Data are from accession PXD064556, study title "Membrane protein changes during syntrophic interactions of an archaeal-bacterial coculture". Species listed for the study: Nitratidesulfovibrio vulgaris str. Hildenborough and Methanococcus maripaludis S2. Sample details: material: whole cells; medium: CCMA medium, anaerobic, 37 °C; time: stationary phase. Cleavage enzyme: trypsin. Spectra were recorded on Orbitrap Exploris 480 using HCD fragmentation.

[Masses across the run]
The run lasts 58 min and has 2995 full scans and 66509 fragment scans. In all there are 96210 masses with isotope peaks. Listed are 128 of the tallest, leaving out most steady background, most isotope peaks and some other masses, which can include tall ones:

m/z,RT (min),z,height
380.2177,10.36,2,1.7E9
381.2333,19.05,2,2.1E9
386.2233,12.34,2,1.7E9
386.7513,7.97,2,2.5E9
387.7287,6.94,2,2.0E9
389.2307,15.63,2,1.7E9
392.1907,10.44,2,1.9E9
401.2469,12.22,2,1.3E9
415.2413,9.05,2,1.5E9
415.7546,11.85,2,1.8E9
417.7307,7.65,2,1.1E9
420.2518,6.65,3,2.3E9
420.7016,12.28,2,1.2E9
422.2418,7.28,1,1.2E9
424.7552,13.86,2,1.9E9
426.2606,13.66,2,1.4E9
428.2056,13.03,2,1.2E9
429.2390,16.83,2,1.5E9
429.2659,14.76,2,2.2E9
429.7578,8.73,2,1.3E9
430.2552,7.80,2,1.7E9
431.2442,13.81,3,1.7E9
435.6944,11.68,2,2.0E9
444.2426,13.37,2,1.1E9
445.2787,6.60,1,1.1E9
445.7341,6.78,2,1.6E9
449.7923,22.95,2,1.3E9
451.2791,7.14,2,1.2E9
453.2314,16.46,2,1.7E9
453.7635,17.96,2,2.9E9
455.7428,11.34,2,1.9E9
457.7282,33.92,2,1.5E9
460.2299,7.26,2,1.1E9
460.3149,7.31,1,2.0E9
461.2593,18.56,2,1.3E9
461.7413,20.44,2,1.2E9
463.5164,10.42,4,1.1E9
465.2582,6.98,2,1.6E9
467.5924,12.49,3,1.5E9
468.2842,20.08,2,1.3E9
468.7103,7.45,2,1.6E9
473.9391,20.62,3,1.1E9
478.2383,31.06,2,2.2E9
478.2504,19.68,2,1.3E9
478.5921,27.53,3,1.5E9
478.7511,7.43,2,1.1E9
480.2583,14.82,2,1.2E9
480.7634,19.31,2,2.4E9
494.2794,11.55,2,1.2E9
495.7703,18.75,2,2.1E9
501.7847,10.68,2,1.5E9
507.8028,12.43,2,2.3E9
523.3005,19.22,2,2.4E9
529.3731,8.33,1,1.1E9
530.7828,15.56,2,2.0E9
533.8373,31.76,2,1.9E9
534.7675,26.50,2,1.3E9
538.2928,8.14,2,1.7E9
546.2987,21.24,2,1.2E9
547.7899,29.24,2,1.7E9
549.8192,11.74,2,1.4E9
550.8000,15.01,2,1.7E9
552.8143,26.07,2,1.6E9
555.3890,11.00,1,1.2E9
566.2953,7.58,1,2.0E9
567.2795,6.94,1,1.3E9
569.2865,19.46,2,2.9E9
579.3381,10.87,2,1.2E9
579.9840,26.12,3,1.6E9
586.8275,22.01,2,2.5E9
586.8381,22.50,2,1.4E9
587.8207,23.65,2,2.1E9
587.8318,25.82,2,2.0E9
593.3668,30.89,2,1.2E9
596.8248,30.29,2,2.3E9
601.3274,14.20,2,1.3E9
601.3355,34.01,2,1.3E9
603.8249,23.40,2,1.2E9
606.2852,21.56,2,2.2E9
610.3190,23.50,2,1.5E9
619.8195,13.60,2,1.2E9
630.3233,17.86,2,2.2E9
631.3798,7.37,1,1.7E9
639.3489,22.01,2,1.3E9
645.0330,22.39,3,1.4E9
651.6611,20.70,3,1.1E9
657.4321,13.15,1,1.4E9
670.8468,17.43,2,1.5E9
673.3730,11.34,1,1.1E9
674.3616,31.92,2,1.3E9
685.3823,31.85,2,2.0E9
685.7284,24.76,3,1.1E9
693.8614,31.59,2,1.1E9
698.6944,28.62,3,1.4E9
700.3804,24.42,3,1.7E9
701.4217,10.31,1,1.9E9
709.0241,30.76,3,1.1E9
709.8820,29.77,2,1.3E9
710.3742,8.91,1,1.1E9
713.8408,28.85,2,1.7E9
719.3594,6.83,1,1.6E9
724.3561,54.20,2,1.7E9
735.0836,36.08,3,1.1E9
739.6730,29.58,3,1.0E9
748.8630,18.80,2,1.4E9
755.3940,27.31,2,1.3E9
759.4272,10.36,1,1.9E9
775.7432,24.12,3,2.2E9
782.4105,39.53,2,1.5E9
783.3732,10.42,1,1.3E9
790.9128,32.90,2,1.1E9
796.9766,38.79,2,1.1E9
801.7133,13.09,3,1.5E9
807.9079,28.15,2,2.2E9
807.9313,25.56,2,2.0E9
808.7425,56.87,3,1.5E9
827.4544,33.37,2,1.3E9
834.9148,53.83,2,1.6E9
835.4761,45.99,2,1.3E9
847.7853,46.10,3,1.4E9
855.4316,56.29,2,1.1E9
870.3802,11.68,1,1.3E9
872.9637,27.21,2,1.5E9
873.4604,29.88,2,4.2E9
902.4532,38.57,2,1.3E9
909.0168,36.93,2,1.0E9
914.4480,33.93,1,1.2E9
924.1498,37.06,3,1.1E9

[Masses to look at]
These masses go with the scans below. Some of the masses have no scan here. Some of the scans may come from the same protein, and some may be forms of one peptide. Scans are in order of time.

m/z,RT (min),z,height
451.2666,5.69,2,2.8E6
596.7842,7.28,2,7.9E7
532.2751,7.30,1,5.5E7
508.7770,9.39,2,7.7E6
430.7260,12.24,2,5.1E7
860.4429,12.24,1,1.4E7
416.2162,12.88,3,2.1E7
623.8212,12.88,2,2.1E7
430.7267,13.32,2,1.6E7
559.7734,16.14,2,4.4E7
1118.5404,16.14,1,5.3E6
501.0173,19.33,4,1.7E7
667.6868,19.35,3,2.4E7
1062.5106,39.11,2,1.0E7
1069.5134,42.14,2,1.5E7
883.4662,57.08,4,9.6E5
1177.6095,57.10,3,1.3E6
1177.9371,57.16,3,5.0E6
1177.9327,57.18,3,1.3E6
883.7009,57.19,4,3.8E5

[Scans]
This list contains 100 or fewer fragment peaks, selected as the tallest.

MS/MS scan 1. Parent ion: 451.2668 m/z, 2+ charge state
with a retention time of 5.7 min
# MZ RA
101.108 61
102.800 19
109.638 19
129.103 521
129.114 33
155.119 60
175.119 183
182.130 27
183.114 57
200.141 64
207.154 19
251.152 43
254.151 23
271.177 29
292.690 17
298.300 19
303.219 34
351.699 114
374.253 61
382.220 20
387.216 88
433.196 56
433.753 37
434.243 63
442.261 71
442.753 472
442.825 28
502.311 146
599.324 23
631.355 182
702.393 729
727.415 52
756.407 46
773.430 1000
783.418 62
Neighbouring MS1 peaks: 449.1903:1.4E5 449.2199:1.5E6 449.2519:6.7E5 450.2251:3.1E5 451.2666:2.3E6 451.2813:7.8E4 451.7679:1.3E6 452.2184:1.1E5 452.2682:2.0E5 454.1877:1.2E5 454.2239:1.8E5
Ions assigned: 773.43 (y7) | 702.39 (y6) | 442.75 (prec-NH3^2) | 175.12 (y1) | 631.36 (y5) | 502.31 (y4) | 351.70 (y6^2) | 387.22 (y7^2) | 442.26 (prec-H2O^2) | 200.14 (b2) | 374.25 (y3) | 101.11 (a1) | 183.11 (b2-NH3) | 727.42 (b7) | 756.41 (y7-NH3) | 303.22 (y2) | 129.11 (imm. R) | 271.18 (b3) | 182.13 (b2-H2O) | 254.15 (b3-NH3) | 599.32 (b6)
Leading candidate: KAAEQAKR
Confidence: very strong

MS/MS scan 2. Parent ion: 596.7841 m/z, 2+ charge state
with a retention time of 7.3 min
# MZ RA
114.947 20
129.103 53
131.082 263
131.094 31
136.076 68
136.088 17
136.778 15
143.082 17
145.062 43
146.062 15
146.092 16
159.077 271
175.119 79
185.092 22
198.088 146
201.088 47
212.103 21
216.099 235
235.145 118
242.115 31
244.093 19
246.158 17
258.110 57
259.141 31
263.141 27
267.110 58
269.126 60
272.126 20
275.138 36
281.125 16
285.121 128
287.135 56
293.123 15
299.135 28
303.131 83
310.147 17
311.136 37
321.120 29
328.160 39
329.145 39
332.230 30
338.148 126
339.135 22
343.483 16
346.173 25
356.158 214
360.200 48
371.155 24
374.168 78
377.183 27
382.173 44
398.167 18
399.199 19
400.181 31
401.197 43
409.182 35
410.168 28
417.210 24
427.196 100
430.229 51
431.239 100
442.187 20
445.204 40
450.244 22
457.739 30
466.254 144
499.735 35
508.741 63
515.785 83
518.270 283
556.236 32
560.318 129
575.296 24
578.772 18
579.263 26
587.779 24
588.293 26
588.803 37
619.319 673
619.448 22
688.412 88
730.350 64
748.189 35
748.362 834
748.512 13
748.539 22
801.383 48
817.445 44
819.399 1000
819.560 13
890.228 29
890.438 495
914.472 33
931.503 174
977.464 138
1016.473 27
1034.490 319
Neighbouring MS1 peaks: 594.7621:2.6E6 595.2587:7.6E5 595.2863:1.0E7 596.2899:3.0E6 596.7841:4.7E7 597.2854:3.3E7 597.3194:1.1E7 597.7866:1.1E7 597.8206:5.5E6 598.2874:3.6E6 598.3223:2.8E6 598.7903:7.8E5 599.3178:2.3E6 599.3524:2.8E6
Ions assigned: 819.40 (y8) | 748.36 (y7) | 619.32 (y6) | 890.44 (y9) | 1034.49 (y11) | 518.27 (y5) | 159.08 (b2) | 131.08 (a2) | 216.10 (b3) | 356.16 (b5-H2O) | 198.09 (b3-H2O) | 977.46 (y10) | 285.12 (b4-H2O) | 431.24 (y4) | 427.20 (b6-H2O) | 303.13 (b4) | 175.12 (y1) | 374.17 (b5) | 730.35 (y7-H2O) | 508.74 (y11-H2O^2) | 287.14 (int. AGSA) | 360.20 (y3) | 801.38 (y8-H2O) | 201.09 (int. AE) | 145.06 (int. GS) | 401.20 (y8-H2O^2) | 445.20 (b6) | 275.14 (a4) | 556.24 (b7-H2O) | 1016.47 (y11-H2O) | 346.17 (a5) | 417.21 (a6) | 587.78 (prec-H2O^2) | 272.13 (int. AAE) | 143.08 (int. AA) | 246.16 (y2)
Leading candidate: SAGSAAETSANAR
Confidence: very strong

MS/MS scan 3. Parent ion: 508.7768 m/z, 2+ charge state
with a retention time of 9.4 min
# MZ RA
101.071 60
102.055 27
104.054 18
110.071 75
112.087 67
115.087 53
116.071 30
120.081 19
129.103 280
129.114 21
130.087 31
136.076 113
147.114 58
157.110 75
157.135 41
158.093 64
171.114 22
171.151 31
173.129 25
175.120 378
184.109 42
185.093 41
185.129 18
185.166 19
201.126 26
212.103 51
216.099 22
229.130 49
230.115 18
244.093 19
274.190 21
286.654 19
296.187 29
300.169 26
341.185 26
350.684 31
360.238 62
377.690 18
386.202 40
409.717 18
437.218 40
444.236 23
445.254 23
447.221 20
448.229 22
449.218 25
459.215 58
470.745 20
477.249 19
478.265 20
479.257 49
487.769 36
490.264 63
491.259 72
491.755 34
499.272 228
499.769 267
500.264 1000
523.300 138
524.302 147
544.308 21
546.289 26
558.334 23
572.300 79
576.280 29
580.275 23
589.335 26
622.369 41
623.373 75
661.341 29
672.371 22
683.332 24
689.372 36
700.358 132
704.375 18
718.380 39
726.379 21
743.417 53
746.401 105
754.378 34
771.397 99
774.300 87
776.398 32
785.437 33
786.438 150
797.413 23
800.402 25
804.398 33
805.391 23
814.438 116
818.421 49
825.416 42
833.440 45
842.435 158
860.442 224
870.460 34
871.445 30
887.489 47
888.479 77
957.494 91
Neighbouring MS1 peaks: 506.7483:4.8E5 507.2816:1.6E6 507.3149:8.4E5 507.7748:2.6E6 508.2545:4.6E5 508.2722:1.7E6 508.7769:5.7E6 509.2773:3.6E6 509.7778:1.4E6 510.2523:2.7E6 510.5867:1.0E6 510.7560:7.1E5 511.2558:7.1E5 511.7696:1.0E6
Ions assigned: 500.26 (prec-NH3^2) | 175.12 (y1) | 499.77 (prec-H2O^2) | 860.44 (y8) | 842.44 (b8) | 700.36 (b6) | 814.44 (a8) | 746.40 (y7) | 771.40 (b7) | 572.30 (b5) | 157.11 (y1-H2O) | 112.09 (imm. R-NH3) | 158.09 (y1-NH3) | 101.07 (imm. Q) | 459.22 (b4) | 229.13 (y2-NH3) | 825.42 (b8-NH3) | 386.20 (b7^2) | 689.37 (y6) | 350.68 (b6^2) | 300.17 (y3-NH3) | 683.33 (b6-NH3) | 445.25 (y4) | 558.33 (y5) | 544.31 (a5) | 129.11 (a1) | 286.65 (b5^2) | 377.69 (b7-NH3^2) | 104.05 (imm. M)
Leading candidate: RNGMLQAAR
Confidence: very strong

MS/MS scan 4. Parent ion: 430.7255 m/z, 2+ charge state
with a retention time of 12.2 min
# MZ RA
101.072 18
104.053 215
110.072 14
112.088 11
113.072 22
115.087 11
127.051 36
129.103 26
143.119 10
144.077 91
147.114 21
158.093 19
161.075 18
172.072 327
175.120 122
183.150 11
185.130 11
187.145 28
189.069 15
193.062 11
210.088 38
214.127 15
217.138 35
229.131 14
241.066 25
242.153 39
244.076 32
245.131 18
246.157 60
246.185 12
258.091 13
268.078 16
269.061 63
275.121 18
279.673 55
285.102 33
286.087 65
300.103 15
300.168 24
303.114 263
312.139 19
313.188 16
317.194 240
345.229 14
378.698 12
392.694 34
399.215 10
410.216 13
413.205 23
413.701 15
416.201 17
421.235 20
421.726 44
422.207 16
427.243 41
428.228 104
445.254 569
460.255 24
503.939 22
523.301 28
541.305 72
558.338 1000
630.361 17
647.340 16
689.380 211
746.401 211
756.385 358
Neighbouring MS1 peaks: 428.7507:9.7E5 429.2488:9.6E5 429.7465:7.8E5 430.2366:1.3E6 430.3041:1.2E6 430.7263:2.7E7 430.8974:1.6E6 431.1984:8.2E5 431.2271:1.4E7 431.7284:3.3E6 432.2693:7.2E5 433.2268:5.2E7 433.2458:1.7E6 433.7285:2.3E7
Against scan 3, this peptide measures about 156.10 Da lighter. The peaks in common include that scan's y1, y4, y5, y6 and y7. Shifted by that mass: scan 3's b4 to 303.11 (b3 here), b5 to 416.20 (b4 here).
Ions assigned: 558.34 (y5) | 445.25 (y4) | 172.07 (b2) | 303.11 (b3) | 317.19 (y3) | 104.05 (imm. M) | 689.38 (y6) | 746.40 (y7) | 175.12 (y1) | 428.23 (y4-NH3) | 144.08 (a2) | 286.09 (b3-NH3) | 246.16 (y2) | 279.67 (y5^2) | 427.24 (y4-H2O) | 242.15 (int. LQ) | 217.14 (int. ML-CO) | 285.10 (b3-H2O) | 300.17 (y3-NH3) | 158.09 (y1-NH3) | 245.13 (int. ML) | 161.08 (int. GM-CO) | 101.07 (imm. Q) | 275.12 (a3) | 416.20 (b4) | 313.19 (int. LQA) | 189.07 (int. GM) | 229.13 (y2-NH3) | 112.09 (imm. R-NH3)
Leading candidate: NGMLQAAR
Confidence: strong
Not ruled out: GNMLQAAR [very weak]

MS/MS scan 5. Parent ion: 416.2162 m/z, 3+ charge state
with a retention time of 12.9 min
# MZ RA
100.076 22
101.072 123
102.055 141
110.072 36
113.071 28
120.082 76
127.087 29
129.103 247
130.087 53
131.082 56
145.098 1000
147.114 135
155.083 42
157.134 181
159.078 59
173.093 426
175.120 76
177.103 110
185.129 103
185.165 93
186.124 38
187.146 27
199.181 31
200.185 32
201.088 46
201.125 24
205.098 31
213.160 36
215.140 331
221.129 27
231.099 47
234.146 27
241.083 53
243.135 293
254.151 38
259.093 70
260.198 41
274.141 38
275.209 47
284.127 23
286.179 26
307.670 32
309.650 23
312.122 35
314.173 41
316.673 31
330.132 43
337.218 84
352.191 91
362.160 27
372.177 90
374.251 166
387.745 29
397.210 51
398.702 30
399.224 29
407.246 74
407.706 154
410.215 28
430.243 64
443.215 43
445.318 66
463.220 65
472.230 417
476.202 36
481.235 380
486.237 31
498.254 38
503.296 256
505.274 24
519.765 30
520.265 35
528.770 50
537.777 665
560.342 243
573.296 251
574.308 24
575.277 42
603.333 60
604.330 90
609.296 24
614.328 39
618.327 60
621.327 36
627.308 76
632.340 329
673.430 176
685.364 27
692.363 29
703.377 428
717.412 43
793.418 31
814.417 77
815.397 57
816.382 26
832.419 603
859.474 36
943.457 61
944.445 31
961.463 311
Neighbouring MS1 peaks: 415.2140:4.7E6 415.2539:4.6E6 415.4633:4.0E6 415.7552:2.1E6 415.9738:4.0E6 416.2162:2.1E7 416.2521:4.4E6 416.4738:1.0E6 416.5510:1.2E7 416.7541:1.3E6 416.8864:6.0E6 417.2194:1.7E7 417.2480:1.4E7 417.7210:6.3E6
Ions assigned: 145.10 (a2) | 537.78 (y9^2) | 832.42 (y7) | 703.38 (y6) | 173.09 (b2) | 472.23 (y8-H2O^2) | 481.24 (y8^2) | 215.14 (int. LE-CO) | 632.34 (y5) | 961.46 (y8) | 243.14 (int. LE) | 503.30 (y4) | 573.30 (y10^2) | 129.10 (y1-H2O) | 157.13 (int. AL-CO) | 374.25 (y3) | 407.71 (y7-H2O^2) | 102.06 (imm. E) | 147.11 (y1) | 185.13 (int. AL) | 352.19 (y6^2) | 372.18 (int. LEE) | 814.42 (y7-H2O) | 259.09 (int. EE) | 943.46 (y8-H2O) | 815.40 (y7-NH3) | 241.08 (int. EE-H2O) | 130.09 (y1-NH3) | 397.21 (b4-H2O) | 528.77 (y9-H2O^2) | 231.10 (int. EE-CO) | 201.09 (int. EA) | 443.22 (int. ALEE) | 330.13 (int. EEA) | 155.08 (b2-H2O) | 314.17 (int. ALE) | 614.33 (y5-H2O) | 312.12 (int. EEA-H2O) | 307.67 (y5-H2O^2) | 486.24 (int. EEAR) | 316.67 (y5^2) | 944.45 (y8-NH3) | 410.22 (prec-H2O^3) | 685.36 (y6-H2O) | 286.18 (b3)
Leading candidate: TALEEAEEARK
Confidence: very strong

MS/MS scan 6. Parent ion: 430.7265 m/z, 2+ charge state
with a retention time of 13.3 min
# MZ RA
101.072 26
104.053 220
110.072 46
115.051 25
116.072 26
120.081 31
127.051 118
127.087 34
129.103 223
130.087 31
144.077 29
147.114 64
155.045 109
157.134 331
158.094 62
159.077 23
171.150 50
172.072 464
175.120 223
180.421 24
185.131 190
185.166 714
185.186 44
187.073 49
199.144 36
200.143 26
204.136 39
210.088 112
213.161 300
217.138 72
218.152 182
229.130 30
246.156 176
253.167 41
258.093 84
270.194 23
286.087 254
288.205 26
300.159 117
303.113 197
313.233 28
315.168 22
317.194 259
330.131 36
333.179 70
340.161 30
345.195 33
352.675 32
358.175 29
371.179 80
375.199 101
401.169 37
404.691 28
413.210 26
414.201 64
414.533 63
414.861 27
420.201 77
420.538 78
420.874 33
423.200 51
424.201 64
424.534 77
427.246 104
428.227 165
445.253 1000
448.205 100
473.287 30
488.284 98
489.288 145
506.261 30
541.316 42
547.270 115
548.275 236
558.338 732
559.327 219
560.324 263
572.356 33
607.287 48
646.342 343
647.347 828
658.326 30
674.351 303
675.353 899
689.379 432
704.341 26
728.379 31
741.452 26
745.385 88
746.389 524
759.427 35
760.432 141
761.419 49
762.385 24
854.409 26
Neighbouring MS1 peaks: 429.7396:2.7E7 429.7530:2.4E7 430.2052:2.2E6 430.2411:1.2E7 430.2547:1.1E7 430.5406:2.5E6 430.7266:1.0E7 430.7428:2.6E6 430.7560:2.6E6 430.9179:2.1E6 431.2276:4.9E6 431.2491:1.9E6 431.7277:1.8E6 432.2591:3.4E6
The same precursor as scan 4. The peaks in common include scan 4's b2, b3, y1, y2, y3, y4, y5 and y6.
Ions assigned: 445.25 (y4) | 558.34 (y5) | 172.07 (b2) | 689.38 (y6) | 317.19 (y3) | 286.09 (b3-NH3) | 175.12 (y1) | 104.05 (imm. M) | 303.11 (b3) | 246.16 (y2) | 428.23 (y4-NH3) | 155.05 (b2-NH3) | 158.09 (y1-NH3) | 541.32 (y5-NH3) | 345.20 (y6^2) | 229.13 (y2-NH3) | 144.08 (a2) | 101.07 (imm. Q)
Leading candidate: NGMLQAAR
Confidence: moderate
Not ruled out: GNMLQAAR [very weak]
Another precursor seems to contribute: VIVVDDAK/2 at m/z 429.75, with 147.11 (y1) | 213.16 (b2) | 218.15 (y2) | 333.18 (y3) | 448.21 (y4) | 547.27 (y5) | 646.34 (y6) | 759.43 (y7)

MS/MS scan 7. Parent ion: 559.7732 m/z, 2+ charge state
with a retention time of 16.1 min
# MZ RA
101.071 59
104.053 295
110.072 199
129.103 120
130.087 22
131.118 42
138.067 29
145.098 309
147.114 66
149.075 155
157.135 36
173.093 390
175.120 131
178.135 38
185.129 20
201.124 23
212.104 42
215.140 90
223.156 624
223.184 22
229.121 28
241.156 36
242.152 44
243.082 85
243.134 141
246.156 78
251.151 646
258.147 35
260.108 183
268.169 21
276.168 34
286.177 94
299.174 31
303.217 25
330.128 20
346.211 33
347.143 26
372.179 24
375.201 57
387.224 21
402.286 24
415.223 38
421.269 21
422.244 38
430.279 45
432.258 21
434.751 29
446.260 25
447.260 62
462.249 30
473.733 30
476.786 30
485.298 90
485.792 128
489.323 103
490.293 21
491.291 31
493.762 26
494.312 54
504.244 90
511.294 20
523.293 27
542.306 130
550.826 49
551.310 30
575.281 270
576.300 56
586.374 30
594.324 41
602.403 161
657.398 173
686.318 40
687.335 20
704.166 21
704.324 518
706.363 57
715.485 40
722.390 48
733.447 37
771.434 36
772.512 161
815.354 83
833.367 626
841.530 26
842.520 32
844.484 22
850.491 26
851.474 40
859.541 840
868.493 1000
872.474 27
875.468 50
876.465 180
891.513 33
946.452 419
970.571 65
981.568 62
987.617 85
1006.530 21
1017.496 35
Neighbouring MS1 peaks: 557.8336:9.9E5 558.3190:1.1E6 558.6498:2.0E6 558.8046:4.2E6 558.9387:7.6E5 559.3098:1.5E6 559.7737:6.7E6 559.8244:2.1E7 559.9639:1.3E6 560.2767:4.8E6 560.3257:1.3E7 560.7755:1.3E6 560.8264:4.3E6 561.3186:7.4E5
Relative to scan 5, the neutral mass is about 128.09 Da lighter. Recurring here: that scan's b2 and b3. Moved by the same mass: that scan's y3 to 246.16 (y2 here), y4 to 375.20 (y3 here), y5 to 504.24 (y4 here), y6 to 575.28 (y5 here), y7 to 704.32 (y6 here).
Ions assigned: 833.37 (y7) | 704.32 (y6) | 946.45 (y8) | 173.09 (b2) | 145.10 (a2) | 575.28 (y5) | 175.12 (y1) | 286.18 (b3) | 504.24 (y4) | 815.35 (y7-H2O) | 246.16 (y2) | 375.20 (y3) | 686.32 (y6-H2O) | 415.22 (b4) | 1017.50 (y9) | 473.73 (y8^2) | 372.18 (int. LEE) | 387.22 (a4) | 268.17 (b3-H2O)
Leading candidate: TALEEAEEAR
Confidence: very strong
Another precursor seems to contribute: HLPNPLTAQK/2 at m/z 559.82, with 147.11 (y1) | 251.15 (b2) | 346.21 (y3) | 447.26 (y4) | 462.25 (b4) | 657.40 (y6) | 868.49 (y8)

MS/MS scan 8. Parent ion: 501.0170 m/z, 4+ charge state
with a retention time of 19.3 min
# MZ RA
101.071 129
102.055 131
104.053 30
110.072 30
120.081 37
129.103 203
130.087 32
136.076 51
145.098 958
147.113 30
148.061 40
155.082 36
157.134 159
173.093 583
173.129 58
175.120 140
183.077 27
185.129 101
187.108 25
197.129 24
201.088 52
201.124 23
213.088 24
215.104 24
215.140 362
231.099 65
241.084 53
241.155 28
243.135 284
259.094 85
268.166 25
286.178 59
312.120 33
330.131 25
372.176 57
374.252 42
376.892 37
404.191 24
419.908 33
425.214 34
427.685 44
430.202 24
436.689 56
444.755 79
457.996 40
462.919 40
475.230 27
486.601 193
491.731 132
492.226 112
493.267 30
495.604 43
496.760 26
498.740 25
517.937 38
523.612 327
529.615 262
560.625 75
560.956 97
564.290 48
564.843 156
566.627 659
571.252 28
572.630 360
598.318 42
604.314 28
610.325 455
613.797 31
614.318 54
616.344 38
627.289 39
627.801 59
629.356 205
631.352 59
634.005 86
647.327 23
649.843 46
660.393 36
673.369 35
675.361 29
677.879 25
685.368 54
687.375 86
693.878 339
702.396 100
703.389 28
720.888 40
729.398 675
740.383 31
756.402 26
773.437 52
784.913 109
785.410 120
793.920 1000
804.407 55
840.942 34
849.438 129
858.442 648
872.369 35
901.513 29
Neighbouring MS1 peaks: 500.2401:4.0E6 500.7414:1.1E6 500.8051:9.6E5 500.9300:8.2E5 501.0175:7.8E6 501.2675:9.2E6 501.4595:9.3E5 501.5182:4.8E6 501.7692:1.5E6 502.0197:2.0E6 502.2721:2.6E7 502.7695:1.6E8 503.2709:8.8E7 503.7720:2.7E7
Compared with scan 5, this peptide measures about 754.41 Da heavier. Shared peaks include that scan's b2 and b3. Moved by the same mass, divided by the ion's charge: that scan's y5^2 to 693.88 (y12^2 here), y6^2 to 729.40 (y13^2 here), y8^2 to 858.44 (y15^2 here).
Ions assigned: 793.92 (y14^2) | 145.10 (a2) | 729.40 (y13^2) | 858.44 (y15^2) | 173.09 (b2) | 610.33 (y16^3) | 215.14 (int. LE-CO) | 572.63 (y15^3) | 693.88 (y12^2) | 243.14 (int. LE) | 529.62 (y14^3) | 629.36 (y11^2) | 486.60 (y13^3) | 157.13 (int. AL-CO) | 175.12 (y1) | 102.06 (imm. E) | 101.07 (imm. Q) | 849.44 (y15-H2O^2) | 785.41 (y14-NH3^2) | 784.91 (y14-H2O^2) | 185.13 (int. AL) | 702.40 (y6) | 634.01 (y17^3) | 259.09 (int. EE) | 231.10 (int. EE-CO) | 286.18 (b3) | 631.35 (y5) | 372.18 (int. LEE) | 685.37 (y6-NH3) | 241.08 (int. EE-H2O) | 773.44 (y7) | 201.09 (int. EA) | 374.25 (y3) | 462.92 (y12^3) | 720.89 (y13-NH3^2) | 458.00 (y16^4) | 376.89 (y10^3) | 155.08 (b2-H2O) | 419.91 (y11^3) | 312.12 (int. EEA-H2O) | 183.08 (int. EA-H2O) | 496.76 (prec-NH3^4) | 756.40 (y7-NH3) | 330.13 (int. EEA) | 268.17 (b3-H2O)
Leading candidate: TALEEAEEARKAAEQAKR
Confidence: very strong

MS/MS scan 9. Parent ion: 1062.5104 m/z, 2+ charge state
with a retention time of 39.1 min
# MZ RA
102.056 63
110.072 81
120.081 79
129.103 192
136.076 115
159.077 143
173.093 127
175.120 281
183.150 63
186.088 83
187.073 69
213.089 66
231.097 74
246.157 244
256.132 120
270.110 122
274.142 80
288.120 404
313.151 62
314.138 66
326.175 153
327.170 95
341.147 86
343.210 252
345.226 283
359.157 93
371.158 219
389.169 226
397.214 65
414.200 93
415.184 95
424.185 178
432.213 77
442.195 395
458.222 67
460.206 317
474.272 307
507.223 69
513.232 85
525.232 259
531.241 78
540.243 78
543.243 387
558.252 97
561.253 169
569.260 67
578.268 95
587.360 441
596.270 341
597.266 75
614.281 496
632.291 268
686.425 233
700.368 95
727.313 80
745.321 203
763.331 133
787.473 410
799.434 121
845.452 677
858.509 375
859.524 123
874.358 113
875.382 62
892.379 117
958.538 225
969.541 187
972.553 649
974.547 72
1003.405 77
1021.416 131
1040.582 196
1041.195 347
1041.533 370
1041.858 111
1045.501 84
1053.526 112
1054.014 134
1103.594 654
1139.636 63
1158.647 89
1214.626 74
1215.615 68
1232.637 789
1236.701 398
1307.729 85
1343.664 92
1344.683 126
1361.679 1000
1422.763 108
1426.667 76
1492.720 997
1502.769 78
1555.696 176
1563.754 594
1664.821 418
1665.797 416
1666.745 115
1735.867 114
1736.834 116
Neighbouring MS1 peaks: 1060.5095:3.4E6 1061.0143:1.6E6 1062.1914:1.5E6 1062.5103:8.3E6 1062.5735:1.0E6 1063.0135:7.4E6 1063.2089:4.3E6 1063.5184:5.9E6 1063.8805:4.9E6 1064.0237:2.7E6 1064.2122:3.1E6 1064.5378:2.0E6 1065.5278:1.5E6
Ions assigned: 1361.68 (y12) | 1492.72 (y13) | 1232.64 (y11) | 1103.59 (y10) | 972.55 (y9) | 1563.75 (y14) | 614.28 (b7-H2O) | 587.36 (y5) | 1664.82 (y15) | 787.47 (y7) | 288.12 (b3) | 442.20 (b5-H2O) | 543.24 (b6-H2O) | 858.51 (y8) | 460.21 (b5) | 474.27 (y4) | 345.23 (y3) | 175.12 (y1) | 632.29 (b7) | 246.16 (y2) | 686.43 (y6) | 389.17 (b4) | 371.16 (b4-H2O) | 745.32 (b8-H2O) | 561.25 (b6) | 159.08 (b2) | 763.33 (b8) | 1021.42 (b10) | 173.09 (int. TA) | 270.11 (b3-H2O) | 256.13 (int. TAT-H2O) | 892.38 (b9) | 874.36 (b9-H2O) | 359.16 (int. GETA) | 1343.66 (y12-H2O) | 186.09 (int. NA) | 274.14 (int. TAT) | 432.21 (a5) | 1003.41 (b10-H2O) | 1214.63 (y11-H2O) | 231.10 (int. ET) | 187.07 (int. GE) | 1215.62 (y11-NH3) | 213.09 (int. ET-H2O) | 102.06 (imm. E)
Leading candidate: TGETATAMEEMNATVLEVAR
Confidence: very strong

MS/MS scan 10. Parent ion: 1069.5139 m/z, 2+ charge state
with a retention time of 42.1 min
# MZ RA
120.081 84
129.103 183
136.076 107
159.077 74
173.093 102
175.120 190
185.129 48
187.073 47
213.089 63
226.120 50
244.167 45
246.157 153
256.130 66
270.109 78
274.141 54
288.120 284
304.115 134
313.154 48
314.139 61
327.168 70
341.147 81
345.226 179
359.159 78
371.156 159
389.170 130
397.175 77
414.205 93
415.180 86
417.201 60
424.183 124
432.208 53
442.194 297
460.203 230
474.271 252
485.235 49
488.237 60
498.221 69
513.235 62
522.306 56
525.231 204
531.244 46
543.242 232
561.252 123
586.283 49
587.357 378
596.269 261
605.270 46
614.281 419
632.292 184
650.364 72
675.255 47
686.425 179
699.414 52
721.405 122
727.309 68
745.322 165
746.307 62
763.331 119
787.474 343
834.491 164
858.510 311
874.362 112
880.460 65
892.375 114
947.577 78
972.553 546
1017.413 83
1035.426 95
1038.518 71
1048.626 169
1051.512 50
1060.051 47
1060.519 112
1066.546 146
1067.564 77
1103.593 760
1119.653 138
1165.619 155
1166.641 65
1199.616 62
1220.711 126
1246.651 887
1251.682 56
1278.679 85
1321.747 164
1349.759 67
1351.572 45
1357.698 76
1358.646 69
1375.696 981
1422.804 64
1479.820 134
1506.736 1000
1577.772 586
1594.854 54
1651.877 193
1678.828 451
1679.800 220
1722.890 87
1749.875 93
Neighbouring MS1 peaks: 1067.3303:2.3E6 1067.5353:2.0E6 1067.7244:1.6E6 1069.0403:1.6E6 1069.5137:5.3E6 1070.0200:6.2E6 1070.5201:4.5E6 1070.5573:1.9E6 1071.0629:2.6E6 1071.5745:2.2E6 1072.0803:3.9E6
Against scan 9, this peptide measures about 14.01 Da heavier. Recurring here: that scan's y3, y4, y5, y6, y7, y8, y9 and y10. Shifted by that mass: scan 9's b10 to 1035.43, y11 to 1246.65, y12 to 1375.70, y13 to 1506.74, y14 to 1577.77.
Ions assigned: 1506.74 (y13) | 1375.70 (y12) | 1246.65 (y11) | 1103.59 (y10) | 1577.77 (y14) | 972.55 (y9) | 1678.83 (y15) | 614.28 (b7-H2O) | 587.36 (y5) | 787.47 (y7) | 858.51 (y8) | 442.19 (b5-H2O) | 288.12 (b3) | 474.27 (y4) | 543.24 (b6-H2O) | 460.20 (b5) | 175.12 (y1) | 632.29 (b7) | 345.23 (y3) | 686.43 (y6) | 745.32 (b8-H2O) | 371.16 (b4-H2O) | 246.16 (y2) | 389.17 (b4) | 561.25 (b6) | 763.33 (b8) | 892.38 (b9) | 874.36 (b9-H2O) | 1060.52 (prec-H2O^2) | 173.09 (int. TA) | 1035.43 (b10) | 1749.88 (y16) | 1017.41 (b10-H2O) | 270.11 (b3-H2O) | 359.16 (int. GETA) | 1357.70 (y12-H2O) | 159.08 (b2) | 256.13 (int. TAT-H2O) | 274.14 (int. TAT) | 432.21 (a5) | 187.07 (int. GE) | 1351.57 (b13)
Leading candidate: TGETATAMEE[Methyl]MNATVLEVAR
Confidence: strong

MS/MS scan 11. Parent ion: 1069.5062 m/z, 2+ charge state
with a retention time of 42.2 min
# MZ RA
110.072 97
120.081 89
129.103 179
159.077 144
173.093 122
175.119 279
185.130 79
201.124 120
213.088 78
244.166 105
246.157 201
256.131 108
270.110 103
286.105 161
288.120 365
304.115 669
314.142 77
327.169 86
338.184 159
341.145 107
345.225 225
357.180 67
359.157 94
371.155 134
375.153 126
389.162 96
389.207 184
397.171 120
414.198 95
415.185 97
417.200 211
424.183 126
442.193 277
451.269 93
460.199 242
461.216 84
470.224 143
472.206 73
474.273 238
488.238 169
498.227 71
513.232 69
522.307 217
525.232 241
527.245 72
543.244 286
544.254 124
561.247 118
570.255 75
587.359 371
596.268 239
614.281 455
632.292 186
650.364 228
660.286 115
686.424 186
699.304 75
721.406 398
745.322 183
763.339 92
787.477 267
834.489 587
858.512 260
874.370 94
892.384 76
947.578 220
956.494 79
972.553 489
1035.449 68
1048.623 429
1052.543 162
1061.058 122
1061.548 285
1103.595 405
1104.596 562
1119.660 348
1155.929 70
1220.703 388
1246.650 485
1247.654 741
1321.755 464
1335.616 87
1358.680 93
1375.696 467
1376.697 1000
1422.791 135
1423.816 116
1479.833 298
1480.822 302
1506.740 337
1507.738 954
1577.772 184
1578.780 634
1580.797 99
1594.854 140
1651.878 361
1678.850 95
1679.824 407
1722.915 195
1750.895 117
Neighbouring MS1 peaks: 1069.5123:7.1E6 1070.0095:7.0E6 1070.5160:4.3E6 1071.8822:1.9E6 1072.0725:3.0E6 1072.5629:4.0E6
The same precursor as scan 10 and at about the same time. The peaks in common include that scan's y8, y9, y10, y11, y12, y13, y14 and y15.
Ions assigned: 1247.65 (y11+i) | 972.55 (y9) | 1246.65 (y11) | 1375.70 (y12) | 614.28 (b7-H2O) | 1103.60 (y10) | 587.36 (y5) | 288.12 (b3) | 1506.74 (y13) | 543.24 (b6-H2O) | 175.12 (y1) | 442.19 (b5-H2O) | 787.48 (y7) | 858.51 (y8) | 460.20 (b5) | 474.27 (y4) | 345.23 (y3) | 246.16 (y2) | 632.29 (b7) | 686.42 (y6) | 1577.77 (y14) | 745.32 (b8-H2O) | 159.08 (b2) | 371.16 (b4-H2O) | 561.25 (b6) | 270.11 (b3-H2O) | 389.16 (b4) | 1678.85 (y15) | 874.37 (b9-H2O) | 359.16 (int. GETA) | 1358.68 (y12-NH3) | 763.34 (b8) | 892.38 (b9) | 1035.45 (b10)
Leading candidate: TGETATAMEE[Methyl]MNATVLEVAR
Confidence: strong

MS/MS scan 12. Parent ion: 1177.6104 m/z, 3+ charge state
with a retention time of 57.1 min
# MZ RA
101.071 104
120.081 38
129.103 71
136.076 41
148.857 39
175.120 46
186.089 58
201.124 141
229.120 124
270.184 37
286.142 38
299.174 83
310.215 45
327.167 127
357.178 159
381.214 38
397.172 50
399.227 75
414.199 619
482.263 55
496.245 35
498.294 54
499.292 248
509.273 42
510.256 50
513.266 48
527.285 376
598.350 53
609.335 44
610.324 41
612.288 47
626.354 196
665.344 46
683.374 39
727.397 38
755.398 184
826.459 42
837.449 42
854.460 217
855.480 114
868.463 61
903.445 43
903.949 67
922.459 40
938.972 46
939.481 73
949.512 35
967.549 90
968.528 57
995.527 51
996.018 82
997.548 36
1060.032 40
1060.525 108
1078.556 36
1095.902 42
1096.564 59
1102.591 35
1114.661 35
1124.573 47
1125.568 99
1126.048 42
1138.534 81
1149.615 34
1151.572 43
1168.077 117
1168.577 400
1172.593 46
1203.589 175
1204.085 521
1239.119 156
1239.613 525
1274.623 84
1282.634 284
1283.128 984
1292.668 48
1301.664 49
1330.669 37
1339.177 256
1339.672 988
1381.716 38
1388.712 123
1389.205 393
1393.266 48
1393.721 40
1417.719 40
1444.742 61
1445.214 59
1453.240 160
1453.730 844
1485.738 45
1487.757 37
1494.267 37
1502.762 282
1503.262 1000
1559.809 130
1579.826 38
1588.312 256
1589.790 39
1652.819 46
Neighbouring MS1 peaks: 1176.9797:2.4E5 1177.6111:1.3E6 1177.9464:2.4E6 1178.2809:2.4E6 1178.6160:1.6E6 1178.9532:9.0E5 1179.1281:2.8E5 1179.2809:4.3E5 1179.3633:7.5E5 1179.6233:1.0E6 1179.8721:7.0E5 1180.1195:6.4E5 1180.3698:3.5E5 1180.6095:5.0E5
Ions assigned: 414.20 (b4) | 1389.21 (y26^2+i) | 527.29 (b5) | 1282.63 (y24^2) | 1502.76 (y28^2) | 1339.18 (y25^2) | 499.29 (a5) | 854.46 (b8) | 626.35 (b6) | 755.40 (b7) | 1203.59 (y22^2) | 1453.24 (y27^2) | 357.18 (b3) | 1239.12 (y23^2) | 201.12 (a2) | 229.12 (b2) | 1388.71 (y26^2) | 1168.08 (y21^2) | 1060.53 (y9-H2O) | 101.07 (imm. Q) | 967.55 (b9) | 299.17 (int. LQG) | 399.23 (int. GIVE) | 939.48 (y17^2+i) | 903.95 (y16^2+i) | 1444.74 (y27-NH3^2) | 995.53 (y18^2) | 397.17 (b4-NH3) | 510.26 (b5-NH3) | 1124.57 (y20^2) | 175.12 (y1) | 665.34 (y5) | 938.97 (y17^2) | 609.34 (b6-NH3) | 903.45 (y16^2) | 837.45 (b8-NH3) | 509.27 (b5-H2O) | 1060.03 (y19^2) | 922.46 (y8) | 1589.79 (y14-NH3) | 120.08 (imm. F) | 1494.27 (y28-NH3^2) | 1330.67 (y25-NH3^2) | 270.18 (int. GIV) | 1078.56 (y9)
Leading candidate: DLQGIVEVISAASEELAAQIEQASRGAEFQSQR
Confidence: strong

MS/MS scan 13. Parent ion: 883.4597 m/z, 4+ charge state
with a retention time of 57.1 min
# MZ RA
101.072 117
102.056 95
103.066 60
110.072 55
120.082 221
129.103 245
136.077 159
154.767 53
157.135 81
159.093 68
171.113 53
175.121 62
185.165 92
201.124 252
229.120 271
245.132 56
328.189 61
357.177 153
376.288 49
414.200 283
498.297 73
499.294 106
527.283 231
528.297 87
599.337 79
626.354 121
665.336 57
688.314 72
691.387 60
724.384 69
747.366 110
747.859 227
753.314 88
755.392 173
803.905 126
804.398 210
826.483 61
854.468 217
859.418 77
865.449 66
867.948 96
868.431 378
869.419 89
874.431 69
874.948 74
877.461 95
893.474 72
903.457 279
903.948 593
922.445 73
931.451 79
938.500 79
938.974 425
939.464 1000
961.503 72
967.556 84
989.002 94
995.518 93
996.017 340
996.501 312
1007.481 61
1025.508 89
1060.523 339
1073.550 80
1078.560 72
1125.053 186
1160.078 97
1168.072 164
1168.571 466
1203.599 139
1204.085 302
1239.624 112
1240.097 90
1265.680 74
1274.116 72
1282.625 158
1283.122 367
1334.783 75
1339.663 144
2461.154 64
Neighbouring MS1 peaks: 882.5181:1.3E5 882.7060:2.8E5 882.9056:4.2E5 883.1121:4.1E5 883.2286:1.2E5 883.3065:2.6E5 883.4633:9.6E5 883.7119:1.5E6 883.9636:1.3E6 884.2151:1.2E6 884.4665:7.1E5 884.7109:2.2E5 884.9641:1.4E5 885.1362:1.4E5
The same neutral mass as scan 12, at another charge and at about the same time. Recurring here: scan 12's y8, y9, y16^2, y17^2, y18^2, y21^2, y22^2 and y24^2.
Ions assigned: 938.97 (y17^2) | 1283.12 (y24^2+i) | 1060.52 (y9-H2O) | 414.20 (b4) | 903.46 (y16^2) | 229.12 (b2) | 201.12 (a2) | 527.28 (b5) | 120.08 (imm. F) | 854.47 (b8) | 755.39 (b7) | 1168.07 (y21^2) | 1282.63 (y24^2) | 357.18 (b3) | 1203.60 (y22^2) | 803.91 (y14^2) | 626.35 (b6) | 101.07 (imm. Q) | 747.37 (y13^2) | 499.29 (a5) | 867.95 (y15^2) | 102.06 (imm. E) | 995.52 (y18^2) | 967.56 (b9) | 859.42 (y15-NH3^2) | 1265.68 (b13-H2O) | 922.45 (y8) | 1274.12 (y24-NH3^2) | 1078.56 (y9) | 175.12 (y1) | 328.19 (int. VEV) | 665.34 (y5)
Leading candidate: DLQGIVEVISAASEELAAQIEQASRGAEFQSQR
Confidence: strong

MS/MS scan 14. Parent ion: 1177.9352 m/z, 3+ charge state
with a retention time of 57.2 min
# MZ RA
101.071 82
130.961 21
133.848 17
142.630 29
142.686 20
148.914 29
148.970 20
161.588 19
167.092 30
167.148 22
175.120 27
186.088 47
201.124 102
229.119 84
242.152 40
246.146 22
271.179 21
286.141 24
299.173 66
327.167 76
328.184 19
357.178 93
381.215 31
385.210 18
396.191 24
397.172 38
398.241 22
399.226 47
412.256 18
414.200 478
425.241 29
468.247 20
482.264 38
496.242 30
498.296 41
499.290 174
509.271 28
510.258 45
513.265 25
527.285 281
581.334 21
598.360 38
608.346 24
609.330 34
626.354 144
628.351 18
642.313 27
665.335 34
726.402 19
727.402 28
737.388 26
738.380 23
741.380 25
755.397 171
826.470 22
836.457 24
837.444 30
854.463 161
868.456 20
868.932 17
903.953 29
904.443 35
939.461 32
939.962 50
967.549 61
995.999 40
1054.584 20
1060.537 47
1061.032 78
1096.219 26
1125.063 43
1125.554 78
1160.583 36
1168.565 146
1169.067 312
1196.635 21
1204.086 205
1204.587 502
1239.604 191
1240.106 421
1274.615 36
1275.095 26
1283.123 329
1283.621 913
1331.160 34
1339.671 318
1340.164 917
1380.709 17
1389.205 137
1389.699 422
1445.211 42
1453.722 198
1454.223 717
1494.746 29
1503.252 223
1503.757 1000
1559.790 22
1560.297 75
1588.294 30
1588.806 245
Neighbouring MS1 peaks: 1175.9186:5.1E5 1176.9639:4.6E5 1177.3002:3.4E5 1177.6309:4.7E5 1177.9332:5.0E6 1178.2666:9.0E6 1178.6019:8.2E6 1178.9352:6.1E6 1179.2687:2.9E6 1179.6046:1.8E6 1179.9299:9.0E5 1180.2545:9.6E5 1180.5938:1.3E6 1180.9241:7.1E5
Ions assigned: 1340.16 (y25^2+i) | 1283.62 (y24^2+i) | 1204.59 (y22^2+i) | 414.20 (b4) | 1389.70 (y26^2+i) | 1240.11 (y23^2+i) | 1283.12 (y24^2) | 1339.67 (y25^2) | 1169.07 (y21^2+i) | 527.29 (b5) | 1503.25 (y28^2) | 1204.09 (y22^2) | 1453.72 (y27^2) | 1239.60 (y23^2) | 499.29 (a5) | 755.40 (b7) | 854.46 (b8) | 1168.57 (y21^2) | 626.35 (b6) | 1389.21 (y26^2) | 201.12 (a2) | 357.18 (b3) | 229.12 (b2) | 101.07 (imm. Q) | 1061.03 (y19^2+i) | 1560.30 (y29^2+i) | 299.17 (int. LQG) | 967.55 (b9) | 939.96 (y17^2+i) | 1060.54 (y19^2) | 399.23 (int. GIVE) | 510.26 (b5-NH3) | 1125.06 (y20^2) | 1445.21 (y27-NH3^2) | 996.00 (y18^2) | 598.36 (a6) | 397.17 (b4-NH3) | 1274.62 (y24-NH3^2) | 904.44 (y8-H2O) | 609.33 (b6-NH3) | 1331.16 (y25-NH3^2) | 665.34 (y5) | 939.46 (y17^2) | 1588.29 (y30^2) | 837.44 (b8-NH3) | 903.95 (y16^2) | 1494.75 (y28-NH3^2) | 727.40 (a7) | 509.27 (b5-H2O) | 175.12 (y1) | 737.39 (b7-H2O) | 396.19 (b4-H2O) | 836.46 (b8-H2O) | 608.35 (b6-H2O) | 738.38 (b7-NH3) | 1559.79 (y29^2) | 826.47 (a8) | 398.24 (int. QGIV) | 1054.58 (b10) | 412.26 (int. LQGI) | 385.21 (int. ELAA)
Leading candidate: DLQGIVEVISAASEELAAQIEQ[Deamidated]ASRGAEFQSQR
Confidence: weak
Not ruled out: DLQGIVEVISAASEELAAQ[Deamidated]IEQASRGAEFQSQR [weak]

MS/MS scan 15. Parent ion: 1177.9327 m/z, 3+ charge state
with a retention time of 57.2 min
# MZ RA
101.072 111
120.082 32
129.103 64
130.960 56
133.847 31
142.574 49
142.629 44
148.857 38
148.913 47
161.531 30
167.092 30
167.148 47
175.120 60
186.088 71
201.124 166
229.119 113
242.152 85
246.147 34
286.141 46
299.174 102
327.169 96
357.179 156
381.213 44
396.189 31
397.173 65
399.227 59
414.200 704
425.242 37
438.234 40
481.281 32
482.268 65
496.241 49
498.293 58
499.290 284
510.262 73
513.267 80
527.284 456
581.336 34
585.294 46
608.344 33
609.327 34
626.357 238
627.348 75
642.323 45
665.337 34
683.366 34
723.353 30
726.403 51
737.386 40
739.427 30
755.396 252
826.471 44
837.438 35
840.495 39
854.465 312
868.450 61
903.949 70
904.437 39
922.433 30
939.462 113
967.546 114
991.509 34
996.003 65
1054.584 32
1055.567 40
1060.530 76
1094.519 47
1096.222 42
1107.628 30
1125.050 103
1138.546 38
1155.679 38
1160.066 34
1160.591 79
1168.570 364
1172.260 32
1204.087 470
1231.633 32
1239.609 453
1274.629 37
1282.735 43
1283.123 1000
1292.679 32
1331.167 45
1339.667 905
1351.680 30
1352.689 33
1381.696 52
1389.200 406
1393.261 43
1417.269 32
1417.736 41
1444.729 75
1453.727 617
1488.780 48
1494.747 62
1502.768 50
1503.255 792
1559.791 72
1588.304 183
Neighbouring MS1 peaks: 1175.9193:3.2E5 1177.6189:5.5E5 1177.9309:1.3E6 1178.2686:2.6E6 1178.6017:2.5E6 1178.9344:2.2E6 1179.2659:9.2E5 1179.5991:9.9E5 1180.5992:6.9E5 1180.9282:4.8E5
Against scan 13, this peptide measures about 0.97 Da heavier. Recurring here: that scan's b5, b6, b7, b8, b9, y1, y5 and y8. Moved by the same mass, divided by the ion's charge: scan 13's y16^2 to 903.95, y17^2 to 939.46, y18^2 to 996.00, y21^2 to 1168.57, y22^2 to 1204.09.
Ions assigned: 1283.12 (y24^2) | 1339.67 (y25^2) | 1503.26 (y28^2) | 414.20 (b4) | 1453.73 (y27^2) | 1204.09 (y22^2) | 527.28 (b5) | 1239.61 (y23^2) | 1389.20 (y26^2) | 1168.57 (y21^2) | 854.47 (b8) | 499.29 (a5) | 755.40 (b7) | 626.36 (b6) | 1588.30 (y30^2) | 201.12 (a2) | 357.18 (b3) | 967.55 (b9) | 939.46 (y17^2) | 229.12 (b2) | 101.07 (imm. Q) | 1125.05 (y20^2) | 299.17 (int. LQG) | 242.15 (int. LQ) | 1060.53 (y19^2) | 1444.73 (y27-H2O^2) | 510.26 (b5-NH3) | 1559.79 (y29^2) | 186.09 (int. QG) | 903.95 (y16^2) | 996.00 (y18^2) | 397.17 (b4-NH3) | 1494.75 (y28-NH3^2) | 175.12 (y1) | 399.23 (int. GIVE) | 1331.17 (y25-NH3^2) | 826.47 (a8) | 737.39 (b7-H2O) | 904.44 (y8-H2O) | 837.44 (b8-NH3) | 609.33 (b6-NH3) | 1160.07 (y21-NH3^2) | 665.34 (y5) | 608.34 (b6-H2O) | 120.08 (imm. F) | 1054.58 (b10) | 1172.26 (prec-NH3^3) | 396.19 (b4-H2O) | 1107.63 (b11-H2O) | 922.43 (y8)
Leading candidate: DLQGIVEVISAASEELAAQIEQ[Deamidated]ASRGAEFQSQR
Confidence: weak
Not ruled out: DLQGIVEVISAASEELAAQ[Deamidated]IEQASRGAEFQSQR [weak]

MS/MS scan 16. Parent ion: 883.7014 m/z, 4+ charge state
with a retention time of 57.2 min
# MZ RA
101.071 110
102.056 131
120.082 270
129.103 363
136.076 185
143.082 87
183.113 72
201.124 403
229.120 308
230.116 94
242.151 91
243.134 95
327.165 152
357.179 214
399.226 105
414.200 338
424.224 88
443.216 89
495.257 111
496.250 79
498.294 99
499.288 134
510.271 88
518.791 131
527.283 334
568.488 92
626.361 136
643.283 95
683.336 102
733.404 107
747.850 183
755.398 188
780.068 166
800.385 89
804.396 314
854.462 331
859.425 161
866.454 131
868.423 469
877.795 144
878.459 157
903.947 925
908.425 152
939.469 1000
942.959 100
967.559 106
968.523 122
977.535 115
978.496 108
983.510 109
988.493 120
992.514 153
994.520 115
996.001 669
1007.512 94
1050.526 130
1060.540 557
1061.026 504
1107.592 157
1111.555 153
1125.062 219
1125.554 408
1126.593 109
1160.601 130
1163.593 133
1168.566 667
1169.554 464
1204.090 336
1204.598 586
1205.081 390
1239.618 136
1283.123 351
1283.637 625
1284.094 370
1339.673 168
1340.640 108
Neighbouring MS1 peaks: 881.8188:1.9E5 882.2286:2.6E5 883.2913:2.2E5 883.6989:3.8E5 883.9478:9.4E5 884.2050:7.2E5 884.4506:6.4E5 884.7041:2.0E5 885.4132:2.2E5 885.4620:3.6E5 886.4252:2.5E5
Ions assigned: 939.47 (y17^2) | 903.95 (y16^2) | 996.00 (y18^2) | 1168.57 (y21^2) | 1204.60 (y22^2+i) | 1060.54 (y19^2) | 868.42 (y15^2) | 1125.55 (y20^2+i) | 201.12 (a2) | 1283.12 (y24^2) | 414.20 (b4) | 1204.09 (y22^2) | 527.28 (b5) | 854.46 (b8) | 804.40 (y14^2) | 229.12 (b2) | 120.08 (imm. F) | 1125.06 (y20^2) | 357.18 (b3) | 755.40 (b7) | 747.85 (y13^2) | 1339.67 (y25^2) | 859.43 (y15-H2O^2) | 1107.59 (b11-H2O) | 626.36 (b6) | 1239.62 (y23^2) | 499.29 (a5) | 102.06 (imm. E) | 101.07 (imm. Q) | 967.56 (b9) | 399.23 (int. GIVE) | 683.34 (y12^2) | 243.13 (int. EL) | 230.12 (int. SAA) | 242.15 (int. LQ) | 443.22 (int. EELA) | 143.08 (int. AA)
Leading candidate: DLQGIVEVISAASEELAAQIEQ[Deamidated]ASRGAEFQSQR
Confidence: very weak
Not ruled out: DLQGIVEVISAASEELAAQIEQASRGAEFQ[Deamidated]SQR [very weak]; DLQGIVEVISAASEELAAQIEQASRGAEFQSQ[Deamidated]R [very weak]

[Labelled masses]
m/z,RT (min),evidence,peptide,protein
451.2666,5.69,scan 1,KAAEQAKR,Methyl-accepting chemotaxis protein (Q72AY3)
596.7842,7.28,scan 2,SAGSAAETSANAR,Methyl-accepting chemotaxis protein (Q72AY3)
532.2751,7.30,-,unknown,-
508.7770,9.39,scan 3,RNGMLQAAR,Methyl-accepting chemotaxis protein (Q72AY3)
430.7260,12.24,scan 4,NGMLQAAR,Methyl-accepting chemotaxis protein (Q72AY3)
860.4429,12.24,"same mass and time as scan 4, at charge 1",NGMLQAAR,Methyl-accepting chemotaxis protein (Q72AY3)
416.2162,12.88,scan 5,TALEEAEEARK,Methyl-accepting chemotaxis protein (Q72AY3)
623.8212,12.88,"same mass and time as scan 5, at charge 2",TALEEAEEARK,Methyl-accepting chemotaxis protein (Q72AY3)
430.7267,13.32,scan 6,NGMLQAAR (uncertain),"Methyl-accepting chemotaxis protein (Q72AY3), if the peptide is right"
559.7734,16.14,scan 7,TALEEAEEAR,Methyl-accepting chemotaxis protein (Q72AY3)
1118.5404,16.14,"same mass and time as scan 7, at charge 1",TALEEAEEAR,Methyl-accepting chemotaxis protein (Q72AY3)
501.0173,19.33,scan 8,TALEEAEEARKAAEQAKR,Methyl-accepting chemotaxis protein (Q72AY3)
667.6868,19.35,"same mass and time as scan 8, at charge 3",TALEEAEEARKAAEQAKR,Methyl-accepting chemotaxis protein (Q72AY3)
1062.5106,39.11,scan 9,TGETATAMEEMNATVLEVAR,Methyl-accepting chemotaxis protein (Q72AY3)
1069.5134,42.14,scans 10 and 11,TGETATAMEE[Methyl]MNATVLEVAR,Methyl-accepting chemotaxis protein (Q72AY3)
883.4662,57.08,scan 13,DLQGIVEVISAASEELAAQIEQASRGAEFQSQR,Methyl-accepting chemotaxis protein (Q72AY3)
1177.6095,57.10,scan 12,DLQGIVEVISAASEELAAQIEQASRGAEFQSQR,Methyl-accepting chemotaxis protein (Q72AY3)
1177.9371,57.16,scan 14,DLQGIVEVISAASEELAAQIEQ[Deamidated]ASRGAEFQSQR (site uncertain),Methyl-accepting chemotaxis protein (Q72AY3)
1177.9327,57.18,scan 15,DLQGIVEVISAASEELAAQIEQ[Deamidated]ASRGAEFQSQR (site uncertain),Methyl-accepting chemotaxis protein (Q72AY3)
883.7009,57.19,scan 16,DLQGIVEVISAASEELAAQIEQ[Deamidated]ASRGAEFQSQR (site uncertain),Methyl-accepting chemotaxis protein (Q72AY3)

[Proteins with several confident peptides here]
- Scans 1, 2, 3, 4, 5, 7, 8, 9, 10, 11, 12, 13, 14, 15 and 16: 9 peptides of Methyl-accepting chemotaxis protein (DVU_1857, Q72AY3, Nitratidesulfovibrio vulgaris). These scans cover residues 390-481 of its 695 residues. Scan 6 may belong here too.